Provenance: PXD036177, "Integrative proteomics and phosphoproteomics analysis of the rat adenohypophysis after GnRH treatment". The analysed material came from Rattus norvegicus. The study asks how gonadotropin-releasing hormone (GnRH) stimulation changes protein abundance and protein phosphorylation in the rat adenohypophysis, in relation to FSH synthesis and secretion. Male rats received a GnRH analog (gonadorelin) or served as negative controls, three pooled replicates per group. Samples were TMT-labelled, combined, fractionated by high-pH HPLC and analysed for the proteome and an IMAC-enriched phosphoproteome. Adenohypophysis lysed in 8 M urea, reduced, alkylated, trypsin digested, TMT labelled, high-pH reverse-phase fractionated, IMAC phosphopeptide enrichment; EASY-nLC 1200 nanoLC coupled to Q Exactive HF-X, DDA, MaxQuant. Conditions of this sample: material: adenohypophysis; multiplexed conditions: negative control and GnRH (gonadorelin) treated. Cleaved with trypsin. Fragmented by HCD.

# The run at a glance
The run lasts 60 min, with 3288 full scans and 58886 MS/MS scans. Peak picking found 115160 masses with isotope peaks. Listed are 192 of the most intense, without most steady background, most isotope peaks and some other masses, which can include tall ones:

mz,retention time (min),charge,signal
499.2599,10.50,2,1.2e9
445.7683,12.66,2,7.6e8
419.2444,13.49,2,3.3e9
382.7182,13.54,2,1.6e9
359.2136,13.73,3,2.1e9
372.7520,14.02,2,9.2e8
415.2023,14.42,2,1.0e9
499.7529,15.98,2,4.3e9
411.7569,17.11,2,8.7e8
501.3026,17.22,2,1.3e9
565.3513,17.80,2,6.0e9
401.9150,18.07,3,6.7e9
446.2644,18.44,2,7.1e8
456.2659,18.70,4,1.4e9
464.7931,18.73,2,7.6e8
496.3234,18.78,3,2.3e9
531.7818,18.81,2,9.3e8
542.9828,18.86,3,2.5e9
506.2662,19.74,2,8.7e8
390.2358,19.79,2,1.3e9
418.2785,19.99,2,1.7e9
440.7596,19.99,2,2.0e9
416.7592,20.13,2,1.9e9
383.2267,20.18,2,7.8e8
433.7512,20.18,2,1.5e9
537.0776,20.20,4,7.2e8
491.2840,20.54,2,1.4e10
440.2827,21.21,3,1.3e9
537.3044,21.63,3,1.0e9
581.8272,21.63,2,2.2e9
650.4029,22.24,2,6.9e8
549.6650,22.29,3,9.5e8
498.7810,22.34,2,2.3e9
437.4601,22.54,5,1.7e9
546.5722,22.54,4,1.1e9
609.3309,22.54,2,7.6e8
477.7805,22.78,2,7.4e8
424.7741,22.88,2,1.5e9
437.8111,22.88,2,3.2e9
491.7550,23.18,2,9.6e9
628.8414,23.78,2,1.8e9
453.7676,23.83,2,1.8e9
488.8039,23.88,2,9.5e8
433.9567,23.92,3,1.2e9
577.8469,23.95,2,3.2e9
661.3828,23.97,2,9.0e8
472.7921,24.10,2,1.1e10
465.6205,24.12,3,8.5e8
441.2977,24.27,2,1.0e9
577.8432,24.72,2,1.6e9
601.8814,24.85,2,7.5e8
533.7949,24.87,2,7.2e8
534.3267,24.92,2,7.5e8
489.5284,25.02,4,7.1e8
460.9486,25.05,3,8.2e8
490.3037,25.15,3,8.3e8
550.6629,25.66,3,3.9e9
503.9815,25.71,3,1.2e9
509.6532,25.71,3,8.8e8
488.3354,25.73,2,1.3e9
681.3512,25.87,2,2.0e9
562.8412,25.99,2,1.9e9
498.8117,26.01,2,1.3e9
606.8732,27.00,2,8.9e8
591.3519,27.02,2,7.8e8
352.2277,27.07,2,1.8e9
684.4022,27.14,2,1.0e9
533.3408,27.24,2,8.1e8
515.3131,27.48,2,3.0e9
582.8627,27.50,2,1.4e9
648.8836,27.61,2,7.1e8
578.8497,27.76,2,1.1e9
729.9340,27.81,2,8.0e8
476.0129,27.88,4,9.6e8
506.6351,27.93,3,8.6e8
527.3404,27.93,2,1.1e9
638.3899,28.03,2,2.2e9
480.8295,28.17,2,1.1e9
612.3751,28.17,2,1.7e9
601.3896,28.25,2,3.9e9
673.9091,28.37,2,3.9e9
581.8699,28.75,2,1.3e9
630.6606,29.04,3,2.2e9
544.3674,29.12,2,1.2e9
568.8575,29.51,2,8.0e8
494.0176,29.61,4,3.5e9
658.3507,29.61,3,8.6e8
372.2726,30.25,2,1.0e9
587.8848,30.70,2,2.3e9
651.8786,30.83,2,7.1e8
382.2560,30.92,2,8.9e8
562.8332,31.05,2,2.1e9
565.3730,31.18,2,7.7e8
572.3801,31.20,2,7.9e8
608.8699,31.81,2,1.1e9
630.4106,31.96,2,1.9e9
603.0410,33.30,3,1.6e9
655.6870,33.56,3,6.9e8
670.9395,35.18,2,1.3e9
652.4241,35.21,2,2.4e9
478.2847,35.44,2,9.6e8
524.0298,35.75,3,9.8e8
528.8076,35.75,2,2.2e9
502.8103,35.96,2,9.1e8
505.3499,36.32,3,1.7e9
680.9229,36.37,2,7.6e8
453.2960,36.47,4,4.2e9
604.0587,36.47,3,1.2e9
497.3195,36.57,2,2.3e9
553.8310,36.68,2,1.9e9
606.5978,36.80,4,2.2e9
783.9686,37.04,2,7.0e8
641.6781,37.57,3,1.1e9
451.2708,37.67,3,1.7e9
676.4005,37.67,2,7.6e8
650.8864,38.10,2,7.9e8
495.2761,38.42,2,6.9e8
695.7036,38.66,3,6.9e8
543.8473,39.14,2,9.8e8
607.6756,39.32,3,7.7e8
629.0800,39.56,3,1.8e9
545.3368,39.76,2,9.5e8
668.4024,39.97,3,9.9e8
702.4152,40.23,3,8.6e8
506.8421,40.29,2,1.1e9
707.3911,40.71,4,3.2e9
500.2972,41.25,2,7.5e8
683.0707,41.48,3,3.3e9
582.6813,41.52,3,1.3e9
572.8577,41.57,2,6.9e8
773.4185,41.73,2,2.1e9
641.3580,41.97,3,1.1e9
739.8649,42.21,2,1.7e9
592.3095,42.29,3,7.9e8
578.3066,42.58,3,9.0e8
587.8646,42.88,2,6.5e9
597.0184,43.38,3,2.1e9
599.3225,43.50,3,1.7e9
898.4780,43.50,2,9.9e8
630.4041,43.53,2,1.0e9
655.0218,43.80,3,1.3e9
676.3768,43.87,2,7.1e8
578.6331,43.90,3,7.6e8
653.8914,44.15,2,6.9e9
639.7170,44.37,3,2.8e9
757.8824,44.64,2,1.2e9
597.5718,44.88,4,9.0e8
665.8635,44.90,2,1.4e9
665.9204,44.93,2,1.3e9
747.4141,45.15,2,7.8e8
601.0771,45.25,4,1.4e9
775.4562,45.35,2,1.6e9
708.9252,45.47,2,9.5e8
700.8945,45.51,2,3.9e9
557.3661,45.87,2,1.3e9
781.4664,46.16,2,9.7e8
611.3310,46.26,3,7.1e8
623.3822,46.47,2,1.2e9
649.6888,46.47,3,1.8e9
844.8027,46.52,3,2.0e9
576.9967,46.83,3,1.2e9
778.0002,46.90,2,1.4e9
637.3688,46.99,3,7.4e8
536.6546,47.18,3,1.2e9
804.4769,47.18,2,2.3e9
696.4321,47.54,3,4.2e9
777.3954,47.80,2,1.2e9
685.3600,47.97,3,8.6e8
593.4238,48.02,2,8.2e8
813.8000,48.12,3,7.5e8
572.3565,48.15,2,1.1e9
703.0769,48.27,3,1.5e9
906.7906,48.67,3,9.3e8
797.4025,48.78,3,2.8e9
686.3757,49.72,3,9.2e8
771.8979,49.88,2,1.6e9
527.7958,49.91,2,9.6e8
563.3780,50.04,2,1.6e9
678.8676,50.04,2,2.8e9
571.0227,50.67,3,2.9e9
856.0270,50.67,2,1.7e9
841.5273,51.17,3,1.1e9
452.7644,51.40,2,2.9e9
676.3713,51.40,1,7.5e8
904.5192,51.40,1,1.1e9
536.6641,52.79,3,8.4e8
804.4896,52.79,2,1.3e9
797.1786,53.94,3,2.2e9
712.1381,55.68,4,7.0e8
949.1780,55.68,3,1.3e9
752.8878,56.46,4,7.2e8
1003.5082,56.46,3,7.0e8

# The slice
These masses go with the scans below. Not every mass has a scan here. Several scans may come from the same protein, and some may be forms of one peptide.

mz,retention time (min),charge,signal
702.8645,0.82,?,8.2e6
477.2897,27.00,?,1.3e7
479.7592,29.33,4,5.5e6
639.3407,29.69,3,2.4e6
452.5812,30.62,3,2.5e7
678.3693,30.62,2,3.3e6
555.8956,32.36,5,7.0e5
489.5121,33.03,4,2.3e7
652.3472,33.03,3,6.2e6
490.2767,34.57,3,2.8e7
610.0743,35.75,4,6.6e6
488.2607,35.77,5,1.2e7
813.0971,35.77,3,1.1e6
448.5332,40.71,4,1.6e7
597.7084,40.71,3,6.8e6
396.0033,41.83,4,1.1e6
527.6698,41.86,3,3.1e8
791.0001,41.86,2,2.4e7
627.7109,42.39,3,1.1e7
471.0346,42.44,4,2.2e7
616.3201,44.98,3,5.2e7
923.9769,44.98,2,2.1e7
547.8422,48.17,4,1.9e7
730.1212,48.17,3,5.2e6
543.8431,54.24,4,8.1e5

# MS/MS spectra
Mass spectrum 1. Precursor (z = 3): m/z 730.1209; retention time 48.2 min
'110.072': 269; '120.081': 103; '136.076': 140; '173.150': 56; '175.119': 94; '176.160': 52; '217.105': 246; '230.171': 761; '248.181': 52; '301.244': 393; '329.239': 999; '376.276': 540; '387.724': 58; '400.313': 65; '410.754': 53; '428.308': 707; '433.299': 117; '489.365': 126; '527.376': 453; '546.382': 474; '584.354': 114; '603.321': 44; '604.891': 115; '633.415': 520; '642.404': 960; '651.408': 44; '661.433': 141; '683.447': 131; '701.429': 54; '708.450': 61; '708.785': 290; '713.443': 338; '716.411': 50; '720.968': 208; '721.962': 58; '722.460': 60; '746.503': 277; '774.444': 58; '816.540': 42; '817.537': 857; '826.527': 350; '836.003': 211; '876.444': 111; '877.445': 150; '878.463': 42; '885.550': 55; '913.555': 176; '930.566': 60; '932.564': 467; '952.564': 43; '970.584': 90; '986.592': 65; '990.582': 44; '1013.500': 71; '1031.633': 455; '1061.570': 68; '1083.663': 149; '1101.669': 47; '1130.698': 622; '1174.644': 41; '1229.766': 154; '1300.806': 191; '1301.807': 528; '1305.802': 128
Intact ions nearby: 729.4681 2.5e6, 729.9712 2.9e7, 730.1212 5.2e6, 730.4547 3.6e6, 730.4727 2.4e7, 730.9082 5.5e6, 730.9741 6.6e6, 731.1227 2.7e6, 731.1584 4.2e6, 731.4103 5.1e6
Fragment assignments: 376.276 -> y1+ +K(tmt), 433.299 -> y2+ +G, 546.382 -> y3+ +L, 683.447 -> y4+ +H, 410.754 -> y5++ +H, 1301.807 -> y10+, 651.408 -> y10++, 774.444 -> b5+, 986.592 -> b7+ +IV, 708.785 -> precursor-CH4SO+++, 110.072 -> imm H, 230.171 -> whole tag
Leading candidate: (tmt)-LLGNM(ox)IVIVLGHHLGK(tmt) - secure
From: Hemoglobin subunit beta-1 (Hbb, P02091) (or a close relative)
Likely also present: (tmt)-VVVDALSGLK(tmt) [z=2] - 428.308 -> b2+, 527.376 -> b3+, 633.415 -> y4+, 642.404 -> b4+, 713.443 -> b5+, 746.503 -> y5+, 817.537 -> y6+, 826.527 -> b6+, 913.555 -> b7+, 932.564 -> y7+, 970.584 -> b8+, 1031.633 -> y8+, 1083.663 -> b9+, 1130.698 -> y9+

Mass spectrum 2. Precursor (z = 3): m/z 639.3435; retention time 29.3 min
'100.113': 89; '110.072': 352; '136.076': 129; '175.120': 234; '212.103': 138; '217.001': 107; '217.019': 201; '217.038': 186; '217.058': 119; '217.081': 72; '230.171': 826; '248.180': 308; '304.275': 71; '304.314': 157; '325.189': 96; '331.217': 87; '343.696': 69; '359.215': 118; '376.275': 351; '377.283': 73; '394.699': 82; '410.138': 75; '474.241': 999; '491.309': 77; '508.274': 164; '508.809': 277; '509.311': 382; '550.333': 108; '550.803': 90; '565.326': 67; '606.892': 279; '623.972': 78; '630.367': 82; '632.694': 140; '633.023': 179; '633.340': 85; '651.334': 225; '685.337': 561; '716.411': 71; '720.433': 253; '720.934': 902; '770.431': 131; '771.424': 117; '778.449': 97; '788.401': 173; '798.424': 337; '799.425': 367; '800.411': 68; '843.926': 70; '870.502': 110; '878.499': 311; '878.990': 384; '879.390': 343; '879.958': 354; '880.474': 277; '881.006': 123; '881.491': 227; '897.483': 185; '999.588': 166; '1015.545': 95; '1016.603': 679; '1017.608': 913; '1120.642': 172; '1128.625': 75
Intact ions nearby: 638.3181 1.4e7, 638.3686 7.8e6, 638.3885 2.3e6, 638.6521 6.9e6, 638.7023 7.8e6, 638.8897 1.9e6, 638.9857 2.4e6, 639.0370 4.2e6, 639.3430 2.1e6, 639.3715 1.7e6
Fragment assignments: 376.275 -> y1+ +K(tmt), 491.309 -> y2+ +D, 651.334 -> y3+ +C(cam), 788.401 -> y4+ +H, 394.699 -> y4++, 331.217 -> b1+ +(tmt)-T, 343.696 -> b4++ +FAH, 1015.545 -> b7+ +LSE, 508.274 -> b7++, 1128.625 -> b8+ +L, 633.340 -> b9++ +H, 110.072 -> imm H, 230.171 -> whole tag
Leading candidate: (tmt)-TFAHLSELHC(cam)DK(tmt) - favoured
From: Hemoglobin subunit beta-1 (Hbb, P02091) (or a close relative), if the peptide is right

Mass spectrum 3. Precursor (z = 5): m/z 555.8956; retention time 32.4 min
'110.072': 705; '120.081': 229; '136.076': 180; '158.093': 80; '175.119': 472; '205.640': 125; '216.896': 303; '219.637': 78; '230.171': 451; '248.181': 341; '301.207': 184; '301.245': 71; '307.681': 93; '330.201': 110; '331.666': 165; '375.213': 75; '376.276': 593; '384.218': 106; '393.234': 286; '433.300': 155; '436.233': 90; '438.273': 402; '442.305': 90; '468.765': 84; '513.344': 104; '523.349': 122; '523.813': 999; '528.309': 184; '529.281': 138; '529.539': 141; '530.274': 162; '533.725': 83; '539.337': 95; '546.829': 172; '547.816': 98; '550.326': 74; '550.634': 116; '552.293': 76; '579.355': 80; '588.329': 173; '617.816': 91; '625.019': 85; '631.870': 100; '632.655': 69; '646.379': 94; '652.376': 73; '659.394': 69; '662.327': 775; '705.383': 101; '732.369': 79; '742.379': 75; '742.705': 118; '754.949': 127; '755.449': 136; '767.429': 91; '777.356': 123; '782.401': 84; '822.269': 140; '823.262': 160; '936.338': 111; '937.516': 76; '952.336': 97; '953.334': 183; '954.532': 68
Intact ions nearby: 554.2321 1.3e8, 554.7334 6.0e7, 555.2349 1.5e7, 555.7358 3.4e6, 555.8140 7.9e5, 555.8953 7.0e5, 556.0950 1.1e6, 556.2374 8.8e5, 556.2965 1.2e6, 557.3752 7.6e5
Fragment assignments: 175.119 -> y1+ +R, 436.233 -> y3+ +NF, 662.327 -> y5+ +PE, 331.666 -> y5++, 777.356 -> y6+ +D, 632.655 -> y13+++, 742.379 -> y16+++ +SEL, 301.207 -> b1+ +(tmt)-A, 438.273 -> b2+ +H, 219.637 -> b2++, 767.429 -> b5+ +LSE, 384.218 -> b5++, 550.634 -> b10+++, 588.329 -> b11+++ +L, 705.383 -> b14+++ +HVD, 158.093 -> y1-NH3+, 375.213 -> b5-H2O++, 523.349 -> a3+, 552.293 -> precursor-H2O^5, 110.072 -> imm H, 120.081 -> imm F, 230.171 -> whole tag
Leading candidate: (tmt)-AHLSELHC(cam)DK(tmt)LHVDPENFR - secure
From: Hemoglobin subunit beta-1 (Hbb, P02091) (or a close relative)

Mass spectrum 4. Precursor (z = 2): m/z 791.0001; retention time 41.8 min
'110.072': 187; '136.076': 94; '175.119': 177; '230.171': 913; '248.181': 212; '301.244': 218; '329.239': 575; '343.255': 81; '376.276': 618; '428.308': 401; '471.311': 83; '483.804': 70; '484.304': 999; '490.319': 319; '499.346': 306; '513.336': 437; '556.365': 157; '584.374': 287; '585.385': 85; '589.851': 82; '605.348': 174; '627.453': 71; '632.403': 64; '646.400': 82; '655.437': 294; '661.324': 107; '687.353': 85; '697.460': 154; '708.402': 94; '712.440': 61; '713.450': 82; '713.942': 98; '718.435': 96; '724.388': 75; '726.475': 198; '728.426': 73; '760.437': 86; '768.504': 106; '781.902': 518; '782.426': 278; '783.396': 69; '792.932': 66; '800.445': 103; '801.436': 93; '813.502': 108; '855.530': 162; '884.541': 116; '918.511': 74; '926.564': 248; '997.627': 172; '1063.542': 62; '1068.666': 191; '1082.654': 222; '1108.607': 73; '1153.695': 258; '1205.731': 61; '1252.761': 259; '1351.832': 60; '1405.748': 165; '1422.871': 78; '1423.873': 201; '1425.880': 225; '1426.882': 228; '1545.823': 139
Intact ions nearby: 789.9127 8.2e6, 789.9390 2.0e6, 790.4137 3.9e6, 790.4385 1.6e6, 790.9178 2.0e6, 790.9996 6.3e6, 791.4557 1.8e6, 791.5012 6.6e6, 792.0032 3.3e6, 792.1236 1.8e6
Fragment assignments: 376.276 -> y1+ +K(tmt), 513.336 -> y2+ +H, 584.374 -> y3+ +A, 697.460 -> y4+ +L, 855.530 -> y6+ +SA, 926.564 -> y7+ +A, 1082.654 -> y9+ +GV, 1153.695 -> y10+ +A, 1252.761 -> y11+ +V, 329.239 -> b1+ +(tmt)-V, 428.308 -> b2+ +V, 499.346 -> b3+ +A, 556.365 -> b4+ +G, 655.437 -> b5+ +V, 726.475 -> b6+ +A, 813.502 -> b7+ +S, 884.541 -> b8+ +A, 997.627 -> b9+ +L, 1068.666 -> b10+ +A, 1205.731 -> b11+ +H, 301.244 -> a1+, 110.072 -> imm H, 230.171 -> whole tag
Leading candidate: (tmt)-VVAGVASALAHK(tmt) - secure
From: Hemoglobin subunit beta-1 (Hbb, P02091) (or a close relative)

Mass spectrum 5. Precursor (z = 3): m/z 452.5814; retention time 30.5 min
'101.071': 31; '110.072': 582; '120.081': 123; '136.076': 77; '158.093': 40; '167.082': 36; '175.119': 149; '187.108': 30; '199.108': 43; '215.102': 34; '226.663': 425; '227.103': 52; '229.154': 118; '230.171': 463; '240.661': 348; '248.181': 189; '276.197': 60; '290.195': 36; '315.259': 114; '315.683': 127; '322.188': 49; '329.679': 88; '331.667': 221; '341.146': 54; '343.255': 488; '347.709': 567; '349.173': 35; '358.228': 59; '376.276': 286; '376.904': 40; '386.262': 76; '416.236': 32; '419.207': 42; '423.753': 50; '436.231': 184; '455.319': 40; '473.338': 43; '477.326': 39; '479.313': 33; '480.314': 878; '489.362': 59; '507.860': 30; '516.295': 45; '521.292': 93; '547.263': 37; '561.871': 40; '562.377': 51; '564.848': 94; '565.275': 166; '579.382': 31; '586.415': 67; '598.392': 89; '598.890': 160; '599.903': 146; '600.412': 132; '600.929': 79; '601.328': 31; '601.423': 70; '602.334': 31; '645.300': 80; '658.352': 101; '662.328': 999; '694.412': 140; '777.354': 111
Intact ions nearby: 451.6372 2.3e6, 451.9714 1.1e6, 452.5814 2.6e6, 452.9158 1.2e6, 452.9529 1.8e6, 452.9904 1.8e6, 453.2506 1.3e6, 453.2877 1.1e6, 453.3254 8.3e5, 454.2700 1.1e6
Relative to scan 3, the neutral mass is about 1419.72 Da lighter. Shared peaks include scan 3's y1+, y3+, y5+, y5++ and y6+.
Fragment assignments: 175.119 -> y1+ +R, 322.188 -> y2+ +F, 436.231 -> y3+ +N, 565.275 -> y4+ +E, 662.328 -> y5+ +P, 331.667 -> y5++, 777.354 -> y6+ +D, 343.255 -> b1+ +(tmt)-L, 480.314 -> b2+ +H, 240.661 -> b2++, 579.382 -> b3+ +V, 290.195 -> b3++, 694.412 -> b4+ +D, 347.709 -> b4++, 158.093 -> y1-NH3+, 419.207 -> y3-NH3+, 547.263 -> y4-H2O+, 645.300 -> y5-NH3+, 315.259 -> a1+, 187.108 -> int. VD-CO, 199.108 -> int. PE-CO, 215.102 -> int. VD, 227.103 -> int. PE, 341.146 -> int. PEN, 110.072 -> imm H, 120.081 -> imm F, 230.171 -> whole tag
Leading candidate: (tmt)-LHVDPENFR - secure
From: Hemoglobin subunit beta-1 (Hbb, P02091) (or a close relative)

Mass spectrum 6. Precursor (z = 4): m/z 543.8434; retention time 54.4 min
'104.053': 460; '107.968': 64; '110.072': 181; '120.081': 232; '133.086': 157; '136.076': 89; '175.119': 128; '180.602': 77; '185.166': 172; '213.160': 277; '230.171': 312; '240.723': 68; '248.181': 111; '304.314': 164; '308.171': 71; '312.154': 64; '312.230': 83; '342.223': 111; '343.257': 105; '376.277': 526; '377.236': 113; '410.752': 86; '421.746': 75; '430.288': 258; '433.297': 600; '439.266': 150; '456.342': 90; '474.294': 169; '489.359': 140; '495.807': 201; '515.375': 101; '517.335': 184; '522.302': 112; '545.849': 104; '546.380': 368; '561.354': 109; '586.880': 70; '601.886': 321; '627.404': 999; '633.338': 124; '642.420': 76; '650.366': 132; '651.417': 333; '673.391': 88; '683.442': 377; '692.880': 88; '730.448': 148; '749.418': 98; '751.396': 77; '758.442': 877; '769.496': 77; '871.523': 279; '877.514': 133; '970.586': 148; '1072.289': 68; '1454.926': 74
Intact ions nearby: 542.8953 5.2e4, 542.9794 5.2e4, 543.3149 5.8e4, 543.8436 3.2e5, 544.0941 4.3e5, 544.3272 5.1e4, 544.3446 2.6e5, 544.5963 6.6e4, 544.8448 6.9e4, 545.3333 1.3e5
Relative to scan 1, this peptide measures about 16.00 Da lighter. Recurring here: scan 1's y1+, y2+, y3+, y4+, y5++ and y10++. Shifted by that mass: that scan's b5+ to 758.442, b7+ to 970.586.
Fragment assignments: 376.277 -> y1+ +K(tmt), 433.297 -> y2+ +G, 546.380 -> y3+ +L, 683.442 -> y4+ +H, 342.223 -> y4++, 410.752 -> y5++ +H, 877.514 -> y6+ +G, 439.266 -> y6++, 495.807 -> y7++ +L, 601.886 -> y9++ +IV, 651.417 -> y10++ +V, 343.257 -> b1+ +(tmt)-L, 456.342 -> b2+ +L, 627.404 -> b4+ +GN, 758.442 -> b5+ +M, 871.523 -> b6+ +I, 970.586 -> b7+ +V, 730.448 -> a5+, 185.166 -> int. IV-CO, 213.160 -> int. IV, 308.171 -> int. LGH, 312.230 -> int. VIV, 104.053 -> imm M, 110.072 -> imm H, 230.171 -> whole tag
Leading candidate: (tmt)-LLGNMIVIVLGHHLGK(tmt) - secure
From: Hemoglobin subunit beta-1 (Hbb, P02091) (or a close relative)

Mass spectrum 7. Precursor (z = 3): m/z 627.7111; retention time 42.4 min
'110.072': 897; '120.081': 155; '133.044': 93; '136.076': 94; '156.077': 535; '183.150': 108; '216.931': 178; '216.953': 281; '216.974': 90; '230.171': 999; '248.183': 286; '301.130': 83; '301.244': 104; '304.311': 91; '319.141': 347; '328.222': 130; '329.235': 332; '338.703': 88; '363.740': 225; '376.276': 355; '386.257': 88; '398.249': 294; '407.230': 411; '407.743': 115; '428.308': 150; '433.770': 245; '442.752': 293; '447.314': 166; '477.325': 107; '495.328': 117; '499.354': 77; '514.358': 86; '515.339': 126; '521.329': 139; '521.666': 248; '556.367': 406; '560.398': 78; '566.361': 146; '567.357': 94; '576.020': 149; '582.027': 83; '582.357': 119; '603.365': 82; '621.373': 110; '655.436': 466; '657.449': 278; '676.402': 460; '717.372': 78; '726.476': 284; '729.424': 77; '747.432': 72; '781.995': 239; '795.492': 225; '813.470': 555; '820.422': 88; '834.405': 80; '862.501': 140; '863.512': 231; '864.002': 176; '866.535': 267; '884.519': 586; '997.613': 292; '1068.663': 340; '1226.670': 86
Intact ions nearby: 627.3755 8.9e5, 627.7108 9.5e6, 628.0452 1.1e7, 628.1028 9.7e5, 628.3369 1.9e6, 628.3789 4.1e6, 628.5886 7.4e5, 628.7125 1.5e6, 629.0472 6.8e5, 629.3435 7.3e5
Against scan 4, this peptide measures about 300.13 Da heavier. Shared peaks include that scan's b1+, b2+, b4+, b5+, b6+ and b10+. Moved by the same mass: that scan's y1+ to 676.402 (y3+ here).
Fragment assignments: 156.077 -> y1+ +H, 319.141 -> y2+ +Y, 676.402 -> y3+ +K(tmt), 338.703 -> y3++, 407.230 -> y4++ +H, 442.752 -> y5++ +A, 329.235 -> b1+ +(tmt)-V, 428.308 -> b2+ +V, 556.367 -> b4+ +AG, 655.436 -> b5+ +V, 726.476 -> b6+ +A, 1068.663 -> b10+, 603.365 -> b11++ +H, 781.995 -> b12++ +K(tmt), 301.130 -> y2-H2O+, 795.492 -> b7-H2O+, 866.535 -> b8-H2O+, 301.244 -> a1+, 495.328 -> int. HK(tmt), 521.329 -> int. K(tmt)Y, 566.361 -> int. AHK(tmt), 729.424 -> int. AHK(tmt)Y, 110.072 -> imm H, 136.076 -> imm Y, 230.171 -> whole tag
Leading candidate: (tmt)-VVAGVASALAHK(tmt)YH - secure
From: Hemoglobin subunit beta-1 (Hbb, P02091) (or a close relative)

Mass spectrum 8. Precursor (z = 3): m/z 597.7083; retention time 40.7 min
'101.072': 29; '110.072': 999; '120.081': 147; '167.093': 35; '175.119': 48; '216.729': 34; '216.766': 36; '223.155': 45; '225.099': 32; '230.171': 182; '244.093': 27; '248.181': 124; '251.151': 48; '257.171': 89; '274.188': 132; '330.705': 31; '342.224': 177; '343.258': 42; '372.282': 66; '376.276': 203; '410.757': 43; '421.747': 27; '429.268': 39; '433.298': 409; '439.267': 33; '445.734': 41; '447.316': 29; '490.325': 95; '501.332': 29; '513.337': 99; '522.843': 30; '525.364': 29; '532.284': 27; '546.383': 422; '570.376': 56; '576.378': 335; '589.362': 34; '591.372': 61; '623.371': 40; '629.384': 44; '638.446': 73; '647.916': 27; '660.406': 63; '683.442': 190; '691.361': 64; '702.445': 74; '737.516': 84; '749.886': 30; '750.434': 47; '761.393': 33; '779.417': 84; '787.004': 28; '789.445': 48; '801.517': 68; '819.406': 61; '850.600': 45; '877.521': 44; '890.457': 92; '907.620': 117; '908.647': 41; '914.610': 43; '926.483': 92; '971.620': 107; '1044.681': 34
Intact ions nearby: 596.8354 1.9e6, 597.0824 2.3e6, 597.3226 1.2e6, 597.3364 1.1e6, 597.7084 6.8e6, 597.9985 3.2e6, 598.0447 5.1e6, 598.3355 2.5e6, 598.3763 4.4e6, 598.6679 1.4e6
Against scan 1, this peptide measures about 397.24 Da lighter. Shared peaks include scan 1's y1+, y2+, y3+, y4+ and y5++. Shifted by that mass: scan 1's b7+ to 589.362 (b3+ here).
Fragment assignments: 376.276 -> y1+ +K(tmt), 433.298 -> y2+ +G, 546.383 -> y3+ +L, 683.442 -> y4+ +H, 342.224 -> y4++, 410.757 -> y5++ +H, 877.521 -> y6+ +G, 439.267 -> y6++, 589.362 -> b3+ +(tmt)-M(ox)IV, 702.445 -> b4+ +I, 801.517 -> b5+ +V, 914.610 -> b6+ +L, 971.620 -> b7+ +G, 623.371 -> b9++ +HH, 525.364 -> b3-CH4SO+, 638.446 -> b4-CH4SO+, 737.516 -> b5-CH4SO+, 850.600 -> b6-CH4SO+, 907.620 -> b7-CH4SO+, 1044.681 -> b8-CH4SO+, 576.378 -> precursor-CH4SO+++, 223.155 -> int. HL-CO, 251.151 -> int. HL, 110.072 -> imm H, 230.171 -> whole tag
Leading candidate: (tmt)-M(ox)IVIVLGHHLGK(tmt) - secure
From: Hemoglobin subunit beta-1 (Hbb, P02091) (or a close relative)

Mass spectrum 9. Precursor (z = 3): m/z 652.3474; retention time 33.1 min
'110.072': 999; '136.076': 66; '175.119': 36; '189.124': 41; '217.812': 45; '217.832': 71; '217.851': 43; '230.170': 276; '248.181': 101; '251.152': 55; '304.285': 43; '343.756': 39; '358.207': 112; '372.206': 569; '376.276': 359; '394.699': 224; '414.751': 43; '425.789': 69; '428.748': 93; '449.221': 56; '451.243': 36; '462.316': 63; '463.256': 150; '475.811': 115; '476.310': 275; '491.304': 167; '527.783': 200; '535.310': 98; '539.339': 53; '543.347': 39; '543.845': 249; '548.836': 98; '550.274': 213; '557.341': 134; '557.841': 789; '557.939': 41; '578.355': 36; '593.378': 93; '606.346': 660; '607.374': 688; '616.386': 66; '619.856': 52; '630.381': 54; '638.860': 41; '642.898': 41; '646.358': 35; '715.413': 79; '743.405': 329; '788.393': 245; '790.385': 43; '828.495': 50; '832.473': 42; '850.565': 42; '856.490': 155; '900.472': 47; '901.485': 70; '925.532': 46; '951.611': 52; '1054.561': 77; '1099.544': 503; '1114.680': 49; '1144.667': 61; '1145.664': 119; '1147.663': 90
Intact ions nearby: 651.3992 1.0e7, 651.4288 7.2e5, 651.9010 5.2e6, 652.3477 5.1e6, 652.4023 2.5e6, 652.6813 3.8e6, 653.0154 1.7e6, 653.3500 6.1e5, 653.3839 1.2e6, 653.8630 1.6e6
Fragment assignments: 376.276 -> y1+ +K(tmt), 491.304 -> y2+ +D, 788.393 -> y4+ +HC(cam), 394.699 -> y4++, 901.485 -> y5+ +L, 451.243 -> y5++, 1099.544 -> y7+ +S(-h2o)E, 550.274 -> y7++, 535.310 -> b3+ +(tmt)-GTF, 606.346 -> b4+ +A, 743.405 -> b5+ +H, 372.206 -> b5++, 856.490 -> b6+ +L, 428.748 -> b6++, 463.256 -> b7++ +S(-h2o), 1054.561 -> b8+ +E, 527.783 -> b8++, 790.385 -> b12++, 578.355 -> a4+, 715.413 -> a5+, 828.495 -> a6+, 251.152 -> int. HL, 110.072 -> imm H, 230.170 -> whole tag
Leading candidate: (tmt)-GTFAHLS(-h2o)ELHC(cam)DK(tmt) - probable; or (tmt)-GTFAHLSE(-h2o)LHC(cam)DK(tmt) - outside chance
Same sequence; the site is what is uncertain.
From: Hemoglobin subunit beta-1 (Hbb, P02091) (or a close relative)

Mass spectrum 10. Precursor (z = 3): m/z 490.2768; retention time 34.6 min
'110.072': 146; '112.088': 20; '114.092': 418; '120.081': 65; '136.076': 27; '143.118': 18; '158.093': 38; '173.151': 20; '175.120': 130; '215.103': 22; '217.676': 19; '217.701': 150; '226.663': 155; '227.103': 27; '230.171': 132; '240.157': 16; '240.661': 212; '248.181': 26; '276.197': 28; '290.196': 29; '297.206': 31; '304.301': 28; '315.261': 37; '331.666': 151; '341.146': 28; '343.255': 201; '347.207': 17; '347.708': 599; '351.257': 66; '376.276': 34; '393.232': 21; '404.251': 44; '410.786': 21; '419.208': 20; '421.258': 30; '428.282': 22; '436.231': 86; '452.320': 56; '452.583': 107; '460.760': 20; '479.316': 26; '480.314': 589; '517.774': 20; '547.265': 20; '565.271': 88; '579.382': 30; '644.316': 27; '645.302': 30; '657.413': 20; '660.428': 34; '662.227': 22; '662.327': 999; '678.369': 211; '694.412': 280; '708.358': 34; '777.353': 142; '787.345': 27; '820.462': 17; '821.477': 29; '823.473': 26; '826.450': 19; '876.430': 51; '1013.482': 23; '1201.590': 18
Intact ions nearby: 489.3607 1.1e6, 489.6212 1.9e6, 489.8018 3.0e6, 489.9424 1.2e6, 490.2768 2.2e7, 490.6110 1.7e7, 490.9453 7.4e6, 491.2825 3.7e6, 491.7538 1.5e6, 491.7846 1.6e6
Compared with scan 5, the neutral mass is about 113.09 Da heavier. Recurring here: that scan's b1+, b2+, b2++, b3+, b3++, b4+ and b4++. Moved by the same mass: scan 5's y4+ to 678.369 (y5+ here).
Fragment assignments: 678.369 -> y5+, 343.255 -> b1+ +(tmt)-L, 480.314 -> b2+ +H, 240.661 -> b2++, 579.382 -> b3+ +V, 290.196 -> b3++, 694.412 -> b4+ +D, 347.708 -> b4++, 460.760 -> b6++ +PE, 517.774 -> b7++ +N, 114.092 -> y1-H2O+, 315.261 -> a1+, 452.320 -> a2+, 215.103 -> int. VD, 227.103 -> int. PE, 341.146 -> int. PEN, 547.265 -> int. ENFR, 644.316 -> int. PENFR, 110.072 -> imm H, 112.088 -> imm R-NH3, 120.081 -> imm F, 230.171 -> whole tag
Leading candidate: (tmt)-LHVDPENFRL - probable
From: Hemoglobin subunit beta-1 (Hbb, P02091) (or a close relative)

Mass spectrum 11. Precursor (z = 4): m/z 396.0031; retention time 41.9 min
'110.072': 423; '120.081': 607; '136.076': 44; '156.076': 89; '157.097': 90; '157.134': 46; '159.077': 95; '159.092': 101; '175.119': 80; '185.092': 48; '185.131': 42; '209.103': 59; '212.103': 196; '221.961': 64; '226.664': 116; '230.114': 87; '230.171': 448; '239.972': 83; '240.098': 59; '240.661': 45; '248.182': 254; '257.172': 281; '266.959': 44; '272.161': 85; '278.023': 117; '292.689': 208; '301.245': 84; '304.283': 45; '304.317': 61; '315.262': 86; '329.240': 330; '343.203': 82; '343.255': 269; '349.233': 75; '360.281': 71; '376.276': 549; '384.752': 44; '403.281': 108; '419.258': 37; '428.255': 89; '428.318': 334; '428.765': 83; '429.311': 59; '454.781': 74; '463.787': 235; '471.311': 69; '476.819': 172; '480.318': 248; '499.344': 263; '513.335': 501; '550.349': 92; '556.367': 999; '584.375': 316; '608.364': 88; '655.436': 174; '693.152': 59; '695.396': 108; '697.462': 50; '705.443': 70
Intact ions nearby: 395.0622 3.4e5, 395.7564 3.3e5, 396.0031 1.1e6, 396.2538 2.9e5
The same neutral mass as scan 4, in a different charge state and at about the same time. Shared peaks include scan 4's b1+, b3+, b4+, b5+, y1+, y2+, y3+ and y4+.
Fragment assignments: 376.276 -> y1+ +K(tmt), 513.335 -> y2+ +H, 257.172 -> y2++, 584.375 -> y3+ +A, 292.689 -> y3++, 697.462 -> y4+ +L, 349.233 -> y4++, 384.752 -> y5++ +A, 463.787 -> y7++ +AS, 329.240 -> b1+ +(tmt)-V, 499.344 -> b3+ +VA, 556.367 -> b4+ +G, 655.436 -> b5+ +V, 419.258 -> y6-H2O++, 454.781 -> y7-H2O++, 301.245 -> a1+, 157.097 -> int. GV, 159.077 -> int. AS, 209.103 -> int. AH, 212.103 -> int. ASA-H2O, 230.114 -> int. ASA, 272.161 -> int. SAL, 110.072 -> imm H, 230.171 -> whole tag
Leading candidate: (tmt)-VVAGVASALAHK(tmt) - secure
From: Hemoglobin subunit beta-1 (Hbb, P02091) (or a close relative)

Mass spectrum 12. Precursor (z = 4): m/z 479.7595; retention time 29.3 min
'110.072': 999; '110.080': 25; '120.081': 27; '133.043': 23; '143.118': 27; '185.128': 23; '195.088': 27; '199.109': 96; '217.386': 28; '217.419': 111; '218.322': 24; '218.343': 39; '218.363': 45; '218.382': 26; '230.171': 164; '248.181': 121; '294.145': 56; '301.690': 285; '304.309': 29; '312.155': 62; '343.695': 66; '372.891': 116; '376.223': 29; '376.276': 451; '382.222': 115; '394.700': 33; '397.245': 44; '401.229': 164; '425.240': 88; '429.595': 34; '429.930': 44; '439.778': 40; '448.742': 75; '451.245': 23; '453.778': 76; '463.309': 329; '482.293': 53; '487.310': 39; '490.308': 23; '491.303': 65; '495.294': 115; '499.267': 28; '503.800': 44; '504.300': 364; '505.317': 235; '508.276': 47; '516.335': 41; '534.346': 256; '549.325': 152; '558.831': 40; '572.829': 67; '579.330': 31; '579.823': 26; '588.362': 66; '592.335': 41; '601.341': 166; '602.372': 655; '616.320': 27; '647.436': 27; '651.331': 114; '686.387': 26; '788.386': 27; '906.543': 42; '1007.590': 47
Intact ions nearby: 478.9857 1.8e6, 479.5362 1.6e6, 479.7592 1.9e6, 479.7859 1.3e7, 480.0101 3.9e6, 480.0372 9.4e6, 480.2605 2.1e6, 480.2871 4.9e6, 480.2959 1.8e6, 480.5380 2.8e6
Compared with scan 9, the neutral mass is about 39.01 Da lighter. Recurring here: scan 9's y1+, y2+, y4+, y4++ and y5++. Moved by the same mass, divided by the ion's charge: that scan's b8++ to 508.276 (b7++ here).
Fragment assignments: 376.276 -> y1+ +K(tmt), 491.303 -> y2+ +D, 651.331 -> y3+ +C(cam), 788.386 -> y4+ +H, 394.700 -> y4++, 451.245 -> y5++ +L, 549.325 -> b3+ +(tmt)-TFA, 686.387 -> b4+ +H, 343.695 -> b4++, 508.276 -> b7++ +LSE, 499.267 -> b7-H2O++, 110.072 -> imm H, 120.081 -> imm F, 133.043 -> imm C(cam), 230.171 -> whole tag
Leading candidate: (tmt)-TFAHLSELHC(cam)DK(tmt) - secure
From: Hemoglobin subunit beta-1 (Hbb, P02091) (or a close relative)

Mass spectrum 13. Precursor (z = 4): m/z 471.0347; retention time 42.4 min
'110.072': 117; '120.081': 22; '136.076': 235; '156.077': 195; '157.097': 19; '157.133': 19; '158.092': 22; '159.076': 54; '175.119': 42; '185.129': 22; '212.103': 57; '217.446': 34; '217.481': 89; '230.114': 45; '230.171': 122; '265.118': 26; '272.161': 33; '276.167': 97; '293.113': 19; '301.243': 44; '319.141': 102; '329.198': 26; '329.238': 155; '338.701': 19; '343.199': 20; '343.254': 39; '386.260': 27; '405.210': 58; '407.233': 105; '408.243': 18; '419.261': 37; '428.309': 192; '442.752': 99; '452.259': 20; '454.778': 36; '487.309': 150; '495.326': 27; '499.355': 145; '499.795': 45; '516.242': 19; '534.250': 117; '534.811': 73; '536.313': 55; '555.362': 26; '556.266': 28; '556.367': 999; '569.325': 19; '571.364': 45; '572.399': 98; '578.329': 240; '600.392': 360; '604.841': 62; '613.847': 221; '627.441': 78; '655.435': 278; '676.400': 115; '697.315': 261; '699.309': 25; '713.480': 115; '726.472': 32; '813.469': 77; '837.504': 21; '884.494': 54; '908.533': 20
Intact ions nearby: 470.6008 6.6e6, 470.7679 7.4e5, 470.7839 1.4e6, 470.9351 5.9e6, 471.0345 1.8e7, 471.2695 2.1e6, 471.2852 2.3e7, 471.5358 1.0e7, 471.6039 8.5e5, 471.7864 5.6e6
The same neutral mass as scan 7, in a different charge state and at about the same time. Recurring here: scan 7's b5+, b6+, y1+, y2+, y3+, y3++, y4++ and y5++.
Fragment assignments: 156.077 -> y1+ +H, 319.141 -> y2+ +Y, 676.400 -> y3+ +K(tmt), 338.701 -> y3++, 407.233 -> y4++ +H, 884.494 -> y5+ +A, 442.752 -> y5++, 534.811 -> y7++ +AL, 578.329 -> y8++ +S, 613.847 -> y9++ +A, 329.238 -> b1+ +(tmt)-V, 428.309 -> b2+ +V, 556.367 -> b4+ +AG, 655.435 -> b5+ +V, 726.472 -> b6+ +A, 569.325 -> y8-H2O++, 604.841 -> y9-H2O++, 301.243 -> a1+, 627.441 -> a5+, 157.097 -> int. GV, 157.133 -> int. AL-CO, 159.076 -> int. AS, 185.129 -> int. AL, 212.103 -> int. ASA-H2O, 230.114 -> int. ASA, 272.161 -> int. SAL, 343.199 -> int. ASAL, 495.326 -> int. HK(tmt), 110.072 -> imm H, 136.076 -> imm Y, 230.171 -> whole tag
Leading candidate: (tmt)-VVAGVASALAHK(tmt)YH - secure
From: Hemoglobin subunit beta-1 (Hbb, P02091) (or a close relative)
Likely also present: (tmt)-ISGLIYEETR [z=3] - 175.119 -> y1+, 276.167 -> y2+, 405.210 -> y3+, 487.309 -> b3+, 534.250 -> y4+, 600.392 -> b4+, 697.315 -> y5+, 713.480 -> b5+

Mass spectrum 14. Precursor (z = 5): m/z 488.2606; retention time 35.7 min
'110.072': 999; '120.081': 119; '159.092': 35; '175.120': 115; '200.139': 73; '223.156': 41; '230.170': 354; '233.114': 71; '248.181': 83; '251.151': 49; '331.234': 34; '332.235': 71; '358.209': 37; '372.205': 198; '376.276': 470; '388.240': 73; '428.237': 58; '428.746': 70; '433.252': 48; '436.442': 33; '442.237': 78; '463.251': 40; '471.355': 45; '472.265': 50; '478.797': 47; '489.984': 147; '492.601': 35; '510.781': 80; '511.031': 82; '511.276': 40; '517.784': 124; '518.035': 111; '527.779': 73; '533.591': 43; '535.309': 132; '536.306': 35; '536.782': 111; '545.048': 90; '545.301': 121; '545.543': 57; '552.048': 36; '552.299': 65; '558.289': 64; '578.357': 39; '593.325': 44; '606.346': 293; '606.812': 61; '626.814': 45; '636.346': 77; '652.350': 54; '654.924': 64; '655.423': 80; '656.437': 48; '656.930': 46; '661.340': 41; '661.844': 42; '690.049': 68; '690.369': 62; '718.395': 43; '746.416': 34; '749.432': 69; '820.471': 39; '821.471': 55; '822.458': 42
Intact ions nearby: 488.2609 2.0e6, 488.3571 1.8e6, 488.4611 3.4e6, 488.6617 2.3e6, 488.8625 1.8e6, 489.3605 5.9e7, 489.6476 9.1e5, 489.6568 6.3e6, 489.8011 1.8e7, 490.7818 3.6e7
Compared with scan 9, this peptide measures about 482.25 Da heavier. Recurring here: that scan's b3+, b4+, b5++ and b6++.
Fragment assignments: 233.114 -> y2+ +VD, 558.289 -> y7++, 626.814 -> y8++ +H, 388.240 -> b2+ +(tmt)-GT, 535.309 -> b3+ +F, 606.346 -> b4+ +A, 372.205 -> b5++ +H, 428.746 -> b6++ +L, 472.265 -> b7++ +S, 536.782 -> b8++ +E, 593.325 -> b9++ +L, 661.844 -> b10++ +H, 652.350 -> b13+++ +C(cam)DK(tmt), 690.049 -> b14+++ +L, 463.251 -> b7-H2O++, 527.779 -> b8-H2O++, 223.156 -> int. HL-CO, 251.151 -> int. HL, 110.072 -> imm H, 120.081 -> imm F, 230.170 -> whole tag
Leading candidate: (tmt)-GTFAHLSELHC(cam)DK(tmt)LHVD - secure
From: Hemoglobin subunit beta-1 (Hbb, P02091) (or a close relative)

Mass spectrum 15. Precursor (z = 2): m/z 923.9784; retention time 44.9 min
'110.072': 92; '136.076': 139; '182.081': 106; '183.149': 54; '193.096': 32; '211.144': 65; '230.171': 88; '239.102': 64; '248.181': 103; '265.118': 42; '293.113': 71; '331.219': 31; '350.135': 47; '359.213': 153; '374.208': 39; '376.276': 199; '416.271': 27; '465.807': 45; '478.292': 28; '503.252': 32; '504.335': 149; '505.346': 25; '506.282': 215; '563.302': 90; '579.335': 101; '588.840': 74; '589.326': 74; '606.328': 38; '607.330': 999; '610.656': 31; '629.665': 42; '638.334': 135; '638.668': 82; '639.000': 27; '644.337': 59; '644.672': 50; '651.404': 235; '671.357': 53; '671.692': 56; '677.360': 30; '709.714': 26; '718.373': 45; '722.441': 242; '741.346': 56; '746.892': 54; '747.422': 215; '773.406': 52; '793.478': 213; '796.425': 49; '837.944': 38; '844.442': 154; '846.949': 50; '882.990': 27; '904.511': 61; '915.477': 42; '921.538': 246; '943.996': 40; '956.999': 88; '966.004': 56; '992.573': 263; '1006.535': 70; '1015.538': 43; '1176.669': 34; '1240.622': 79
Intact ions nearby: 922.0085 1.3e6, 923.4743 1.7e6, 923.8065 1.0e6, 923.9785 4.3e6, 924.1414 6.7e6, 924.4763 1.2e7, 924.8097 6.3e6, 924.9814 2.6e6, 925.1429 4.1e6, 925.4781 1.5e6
Fragment assignments: 376.276 -> y1+ +K(tmt), 504.335 -> y2+ +Q, 651.404 -> y3+ +F, 722.441 -> y4+ +A, 793.478 -> y5+ +A, 921.538 -> y6+ +Q, 992.573 -> y7+ +A, 1240.622 -> y9+ +PC(triox), 359.213 -> b1+ +(tmt)-E, 506.282 -> b2+ +F, 607.330 -> b3+ +T, 904.511 -> y6-NH3+, 331.219 -> a1+, 478.292 -> a2+, 579.335 -> a3+, 230.171 -> whole tag
Leading candidate: (tmt)-EFTPC(triox)AQAAFQK(tmt) - probable
From: Hemoglobin subunit beta-1 (Hbb, P02091) (or a close relative)

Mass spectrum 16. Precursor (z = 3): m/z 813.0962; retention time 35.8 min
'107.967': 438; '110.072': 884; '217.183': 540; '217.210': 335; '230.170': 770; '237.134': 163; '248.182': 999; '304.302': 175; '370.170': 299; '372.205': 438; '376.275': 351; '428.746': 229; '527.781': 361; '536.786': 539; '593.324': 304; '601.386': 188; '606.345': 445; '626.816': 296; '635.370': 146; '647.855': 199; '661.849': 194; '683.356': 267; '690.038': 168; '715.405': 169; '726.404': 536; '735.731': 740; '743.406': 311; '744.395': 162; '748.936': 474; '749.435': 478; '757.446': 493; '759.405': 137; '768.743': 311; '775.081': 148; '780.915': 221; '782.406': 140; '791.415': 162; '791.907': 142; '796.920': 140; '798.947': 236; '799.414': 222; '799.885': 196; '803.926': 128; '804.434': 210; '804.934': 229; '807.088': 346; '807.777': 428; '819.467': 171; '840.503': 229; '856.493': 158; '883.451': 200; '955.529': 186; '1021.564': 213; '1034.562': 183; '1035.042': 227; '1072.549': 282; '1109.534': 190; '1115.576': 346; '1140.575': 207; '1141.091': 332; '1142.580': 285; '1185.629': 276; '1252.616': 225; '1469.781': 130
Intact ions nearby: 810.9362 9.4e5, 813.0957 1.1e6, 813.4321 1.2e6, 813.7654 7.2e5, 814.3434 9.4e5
The same neutral mass as scan 14, in a different charge state and at about the same time. The peaks in common include that scan's b4+, b5++, b6++, b8++, b9++, b10++ and y8++.
Fragment assignments: 370.170 -> y3+ +HVD, 840.503 -> y5+ +K(tmt)L, 955.529 -> y6+ +D, 1115.576 -> y7+ +C(cam), 1252.616 -> y8+ +H, 626.816 -> y8++, 683.356 -> y9++ +L, 606.345 -> b4+, 743.406 -> b5+ +H, 372.205 -> b5++, 856.493 -> b6+ +L, 428.746 -> b6++, 1072.549 -> b8+ +SE, 536.786 -> b8++, 1185.629 -> b9+ +L, 593.324 -> b9++, 661.849 -> b10++ +H, 1034.562 -> b14++, 782.406 -> y11-H2O++, 527.781 -> b8-H2O++, 715.405 -> a5+, 807.088 -> precursor-H2O+++, 110.072 -> imm H, 230.170 -> whole tag
Leading candidate: (tmt)-GTFAHLSELHC(cam)DK(tmt)LHVD - secure
From: Hemoglobin subunit beta-1 (Hbb, P02091) (or a close relative)

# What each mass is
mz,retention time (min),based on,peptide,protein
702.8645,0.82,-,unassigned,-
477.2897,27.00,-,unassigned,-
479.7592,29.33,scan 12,(tmt)-TFAHLSELHC(cam)DK(tmt),Hbb (or a close relative)
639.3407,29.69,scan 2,(tmt)-TFAHLSELHC(cam)DK(tmt) (uncertain),"Hbb (or a close relative), if the peptide is right"
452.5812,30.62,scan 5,(tmt)-LHVDPENFR,Hbb (or a close relative)
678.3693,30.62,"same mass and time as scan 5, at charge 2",(tmt)-LHVDPENFR,Hbb (or a close relative)
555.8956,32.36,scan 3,(tmt)-AHLSELHC(cam)DK(tmt)LHVDPENFR,Hbb (or a close relative)
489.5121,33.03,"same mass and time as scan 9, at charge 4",(tmt)-GTFAHLS(-h2o)ELHC(cam)DK(tmt) (site uncertain),Hbb (or a close relative)
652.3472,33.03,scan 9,(tmt)-GTFAHLS(-h2o)ELHC(cam)DK(tmt) (site uncertain),Hbb (or a close relative)
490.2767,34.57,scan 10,(tmt)-LHVDPENFRL,Hbb (or a close relative)
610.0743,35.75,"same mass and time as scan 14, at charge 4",(tmt)-GTFAHLSELHC(cam)DK(tmt)LHVD,Hbb (or a close relative)
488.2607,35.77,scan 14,(tmt)-GTFAHLSELHC(cam)DK(tmt)LHVD,Hbb (or a close relative)
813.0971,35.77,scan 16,(tmt)-GTFAHLSELHC(cam)DK(tmt)LHVD,Hbb (or a close relative)
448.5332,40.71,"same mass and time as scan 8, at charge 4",(tmt)-M(ox)IVIVLGHHLGK(tmt),Hbb (or a close relative)
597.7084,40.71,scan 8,(tmt)-M(ox)IVIVLGHHLGK(tmt),Hbb (or a close relative)
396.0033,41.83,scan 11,(tmt)-VVAGVASALAHK(tmt),Hbb (or a close relative)
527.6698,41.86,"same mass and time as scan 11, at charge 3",(tmt)-VVAGVASALAHK(tmt),Hbb (or a close relative)
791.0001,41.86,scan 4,(tmt)-VVAGVASALAHK(tmt),Hbb (or a close relative)
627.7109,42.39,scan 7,(tmt)-VVAGVASALAHK(tmt)YH,Hbb (or a close relative)
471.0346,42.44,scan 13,(tmt)-VVAGVASALAHK(tmt)YH,Hbb (or a close relative)
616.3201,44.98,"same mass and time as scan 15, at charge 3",(tmt)-EFTPC(triox)AQAAFQK(tmt),Hbb (or a close relative)
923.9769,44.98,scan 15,(tmt)-EFTPC(triox)AQAAFQK(tmt),Hbb (or a close relative)
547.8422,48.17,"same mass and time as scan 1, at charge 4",(tmt)-LLGNM(ox)IVIVLGHHLGK(tmt),Hbb (or a close relative)
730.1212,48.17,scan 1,(tmt)-LLGNM(ox)IVIVLGHHLGK(tmt),Hbb (or a close relative)
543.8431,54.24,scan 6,(tmt)-LLGNMIVIVLGHHLGK(tmt),Hbb (or a close relative)

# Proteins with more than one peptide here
- Scans 1, 3, 4, 5, 6, 7, 8, 9, 10, 11, 12, 13, 14, 15 and 16: 11 peptides of Hemoglobin subunit beta-1 (Hbb, P02091). These scans cover residues 84-147 of its 147 residues. Each could also come from a close relative. Scan 2 may belong here too.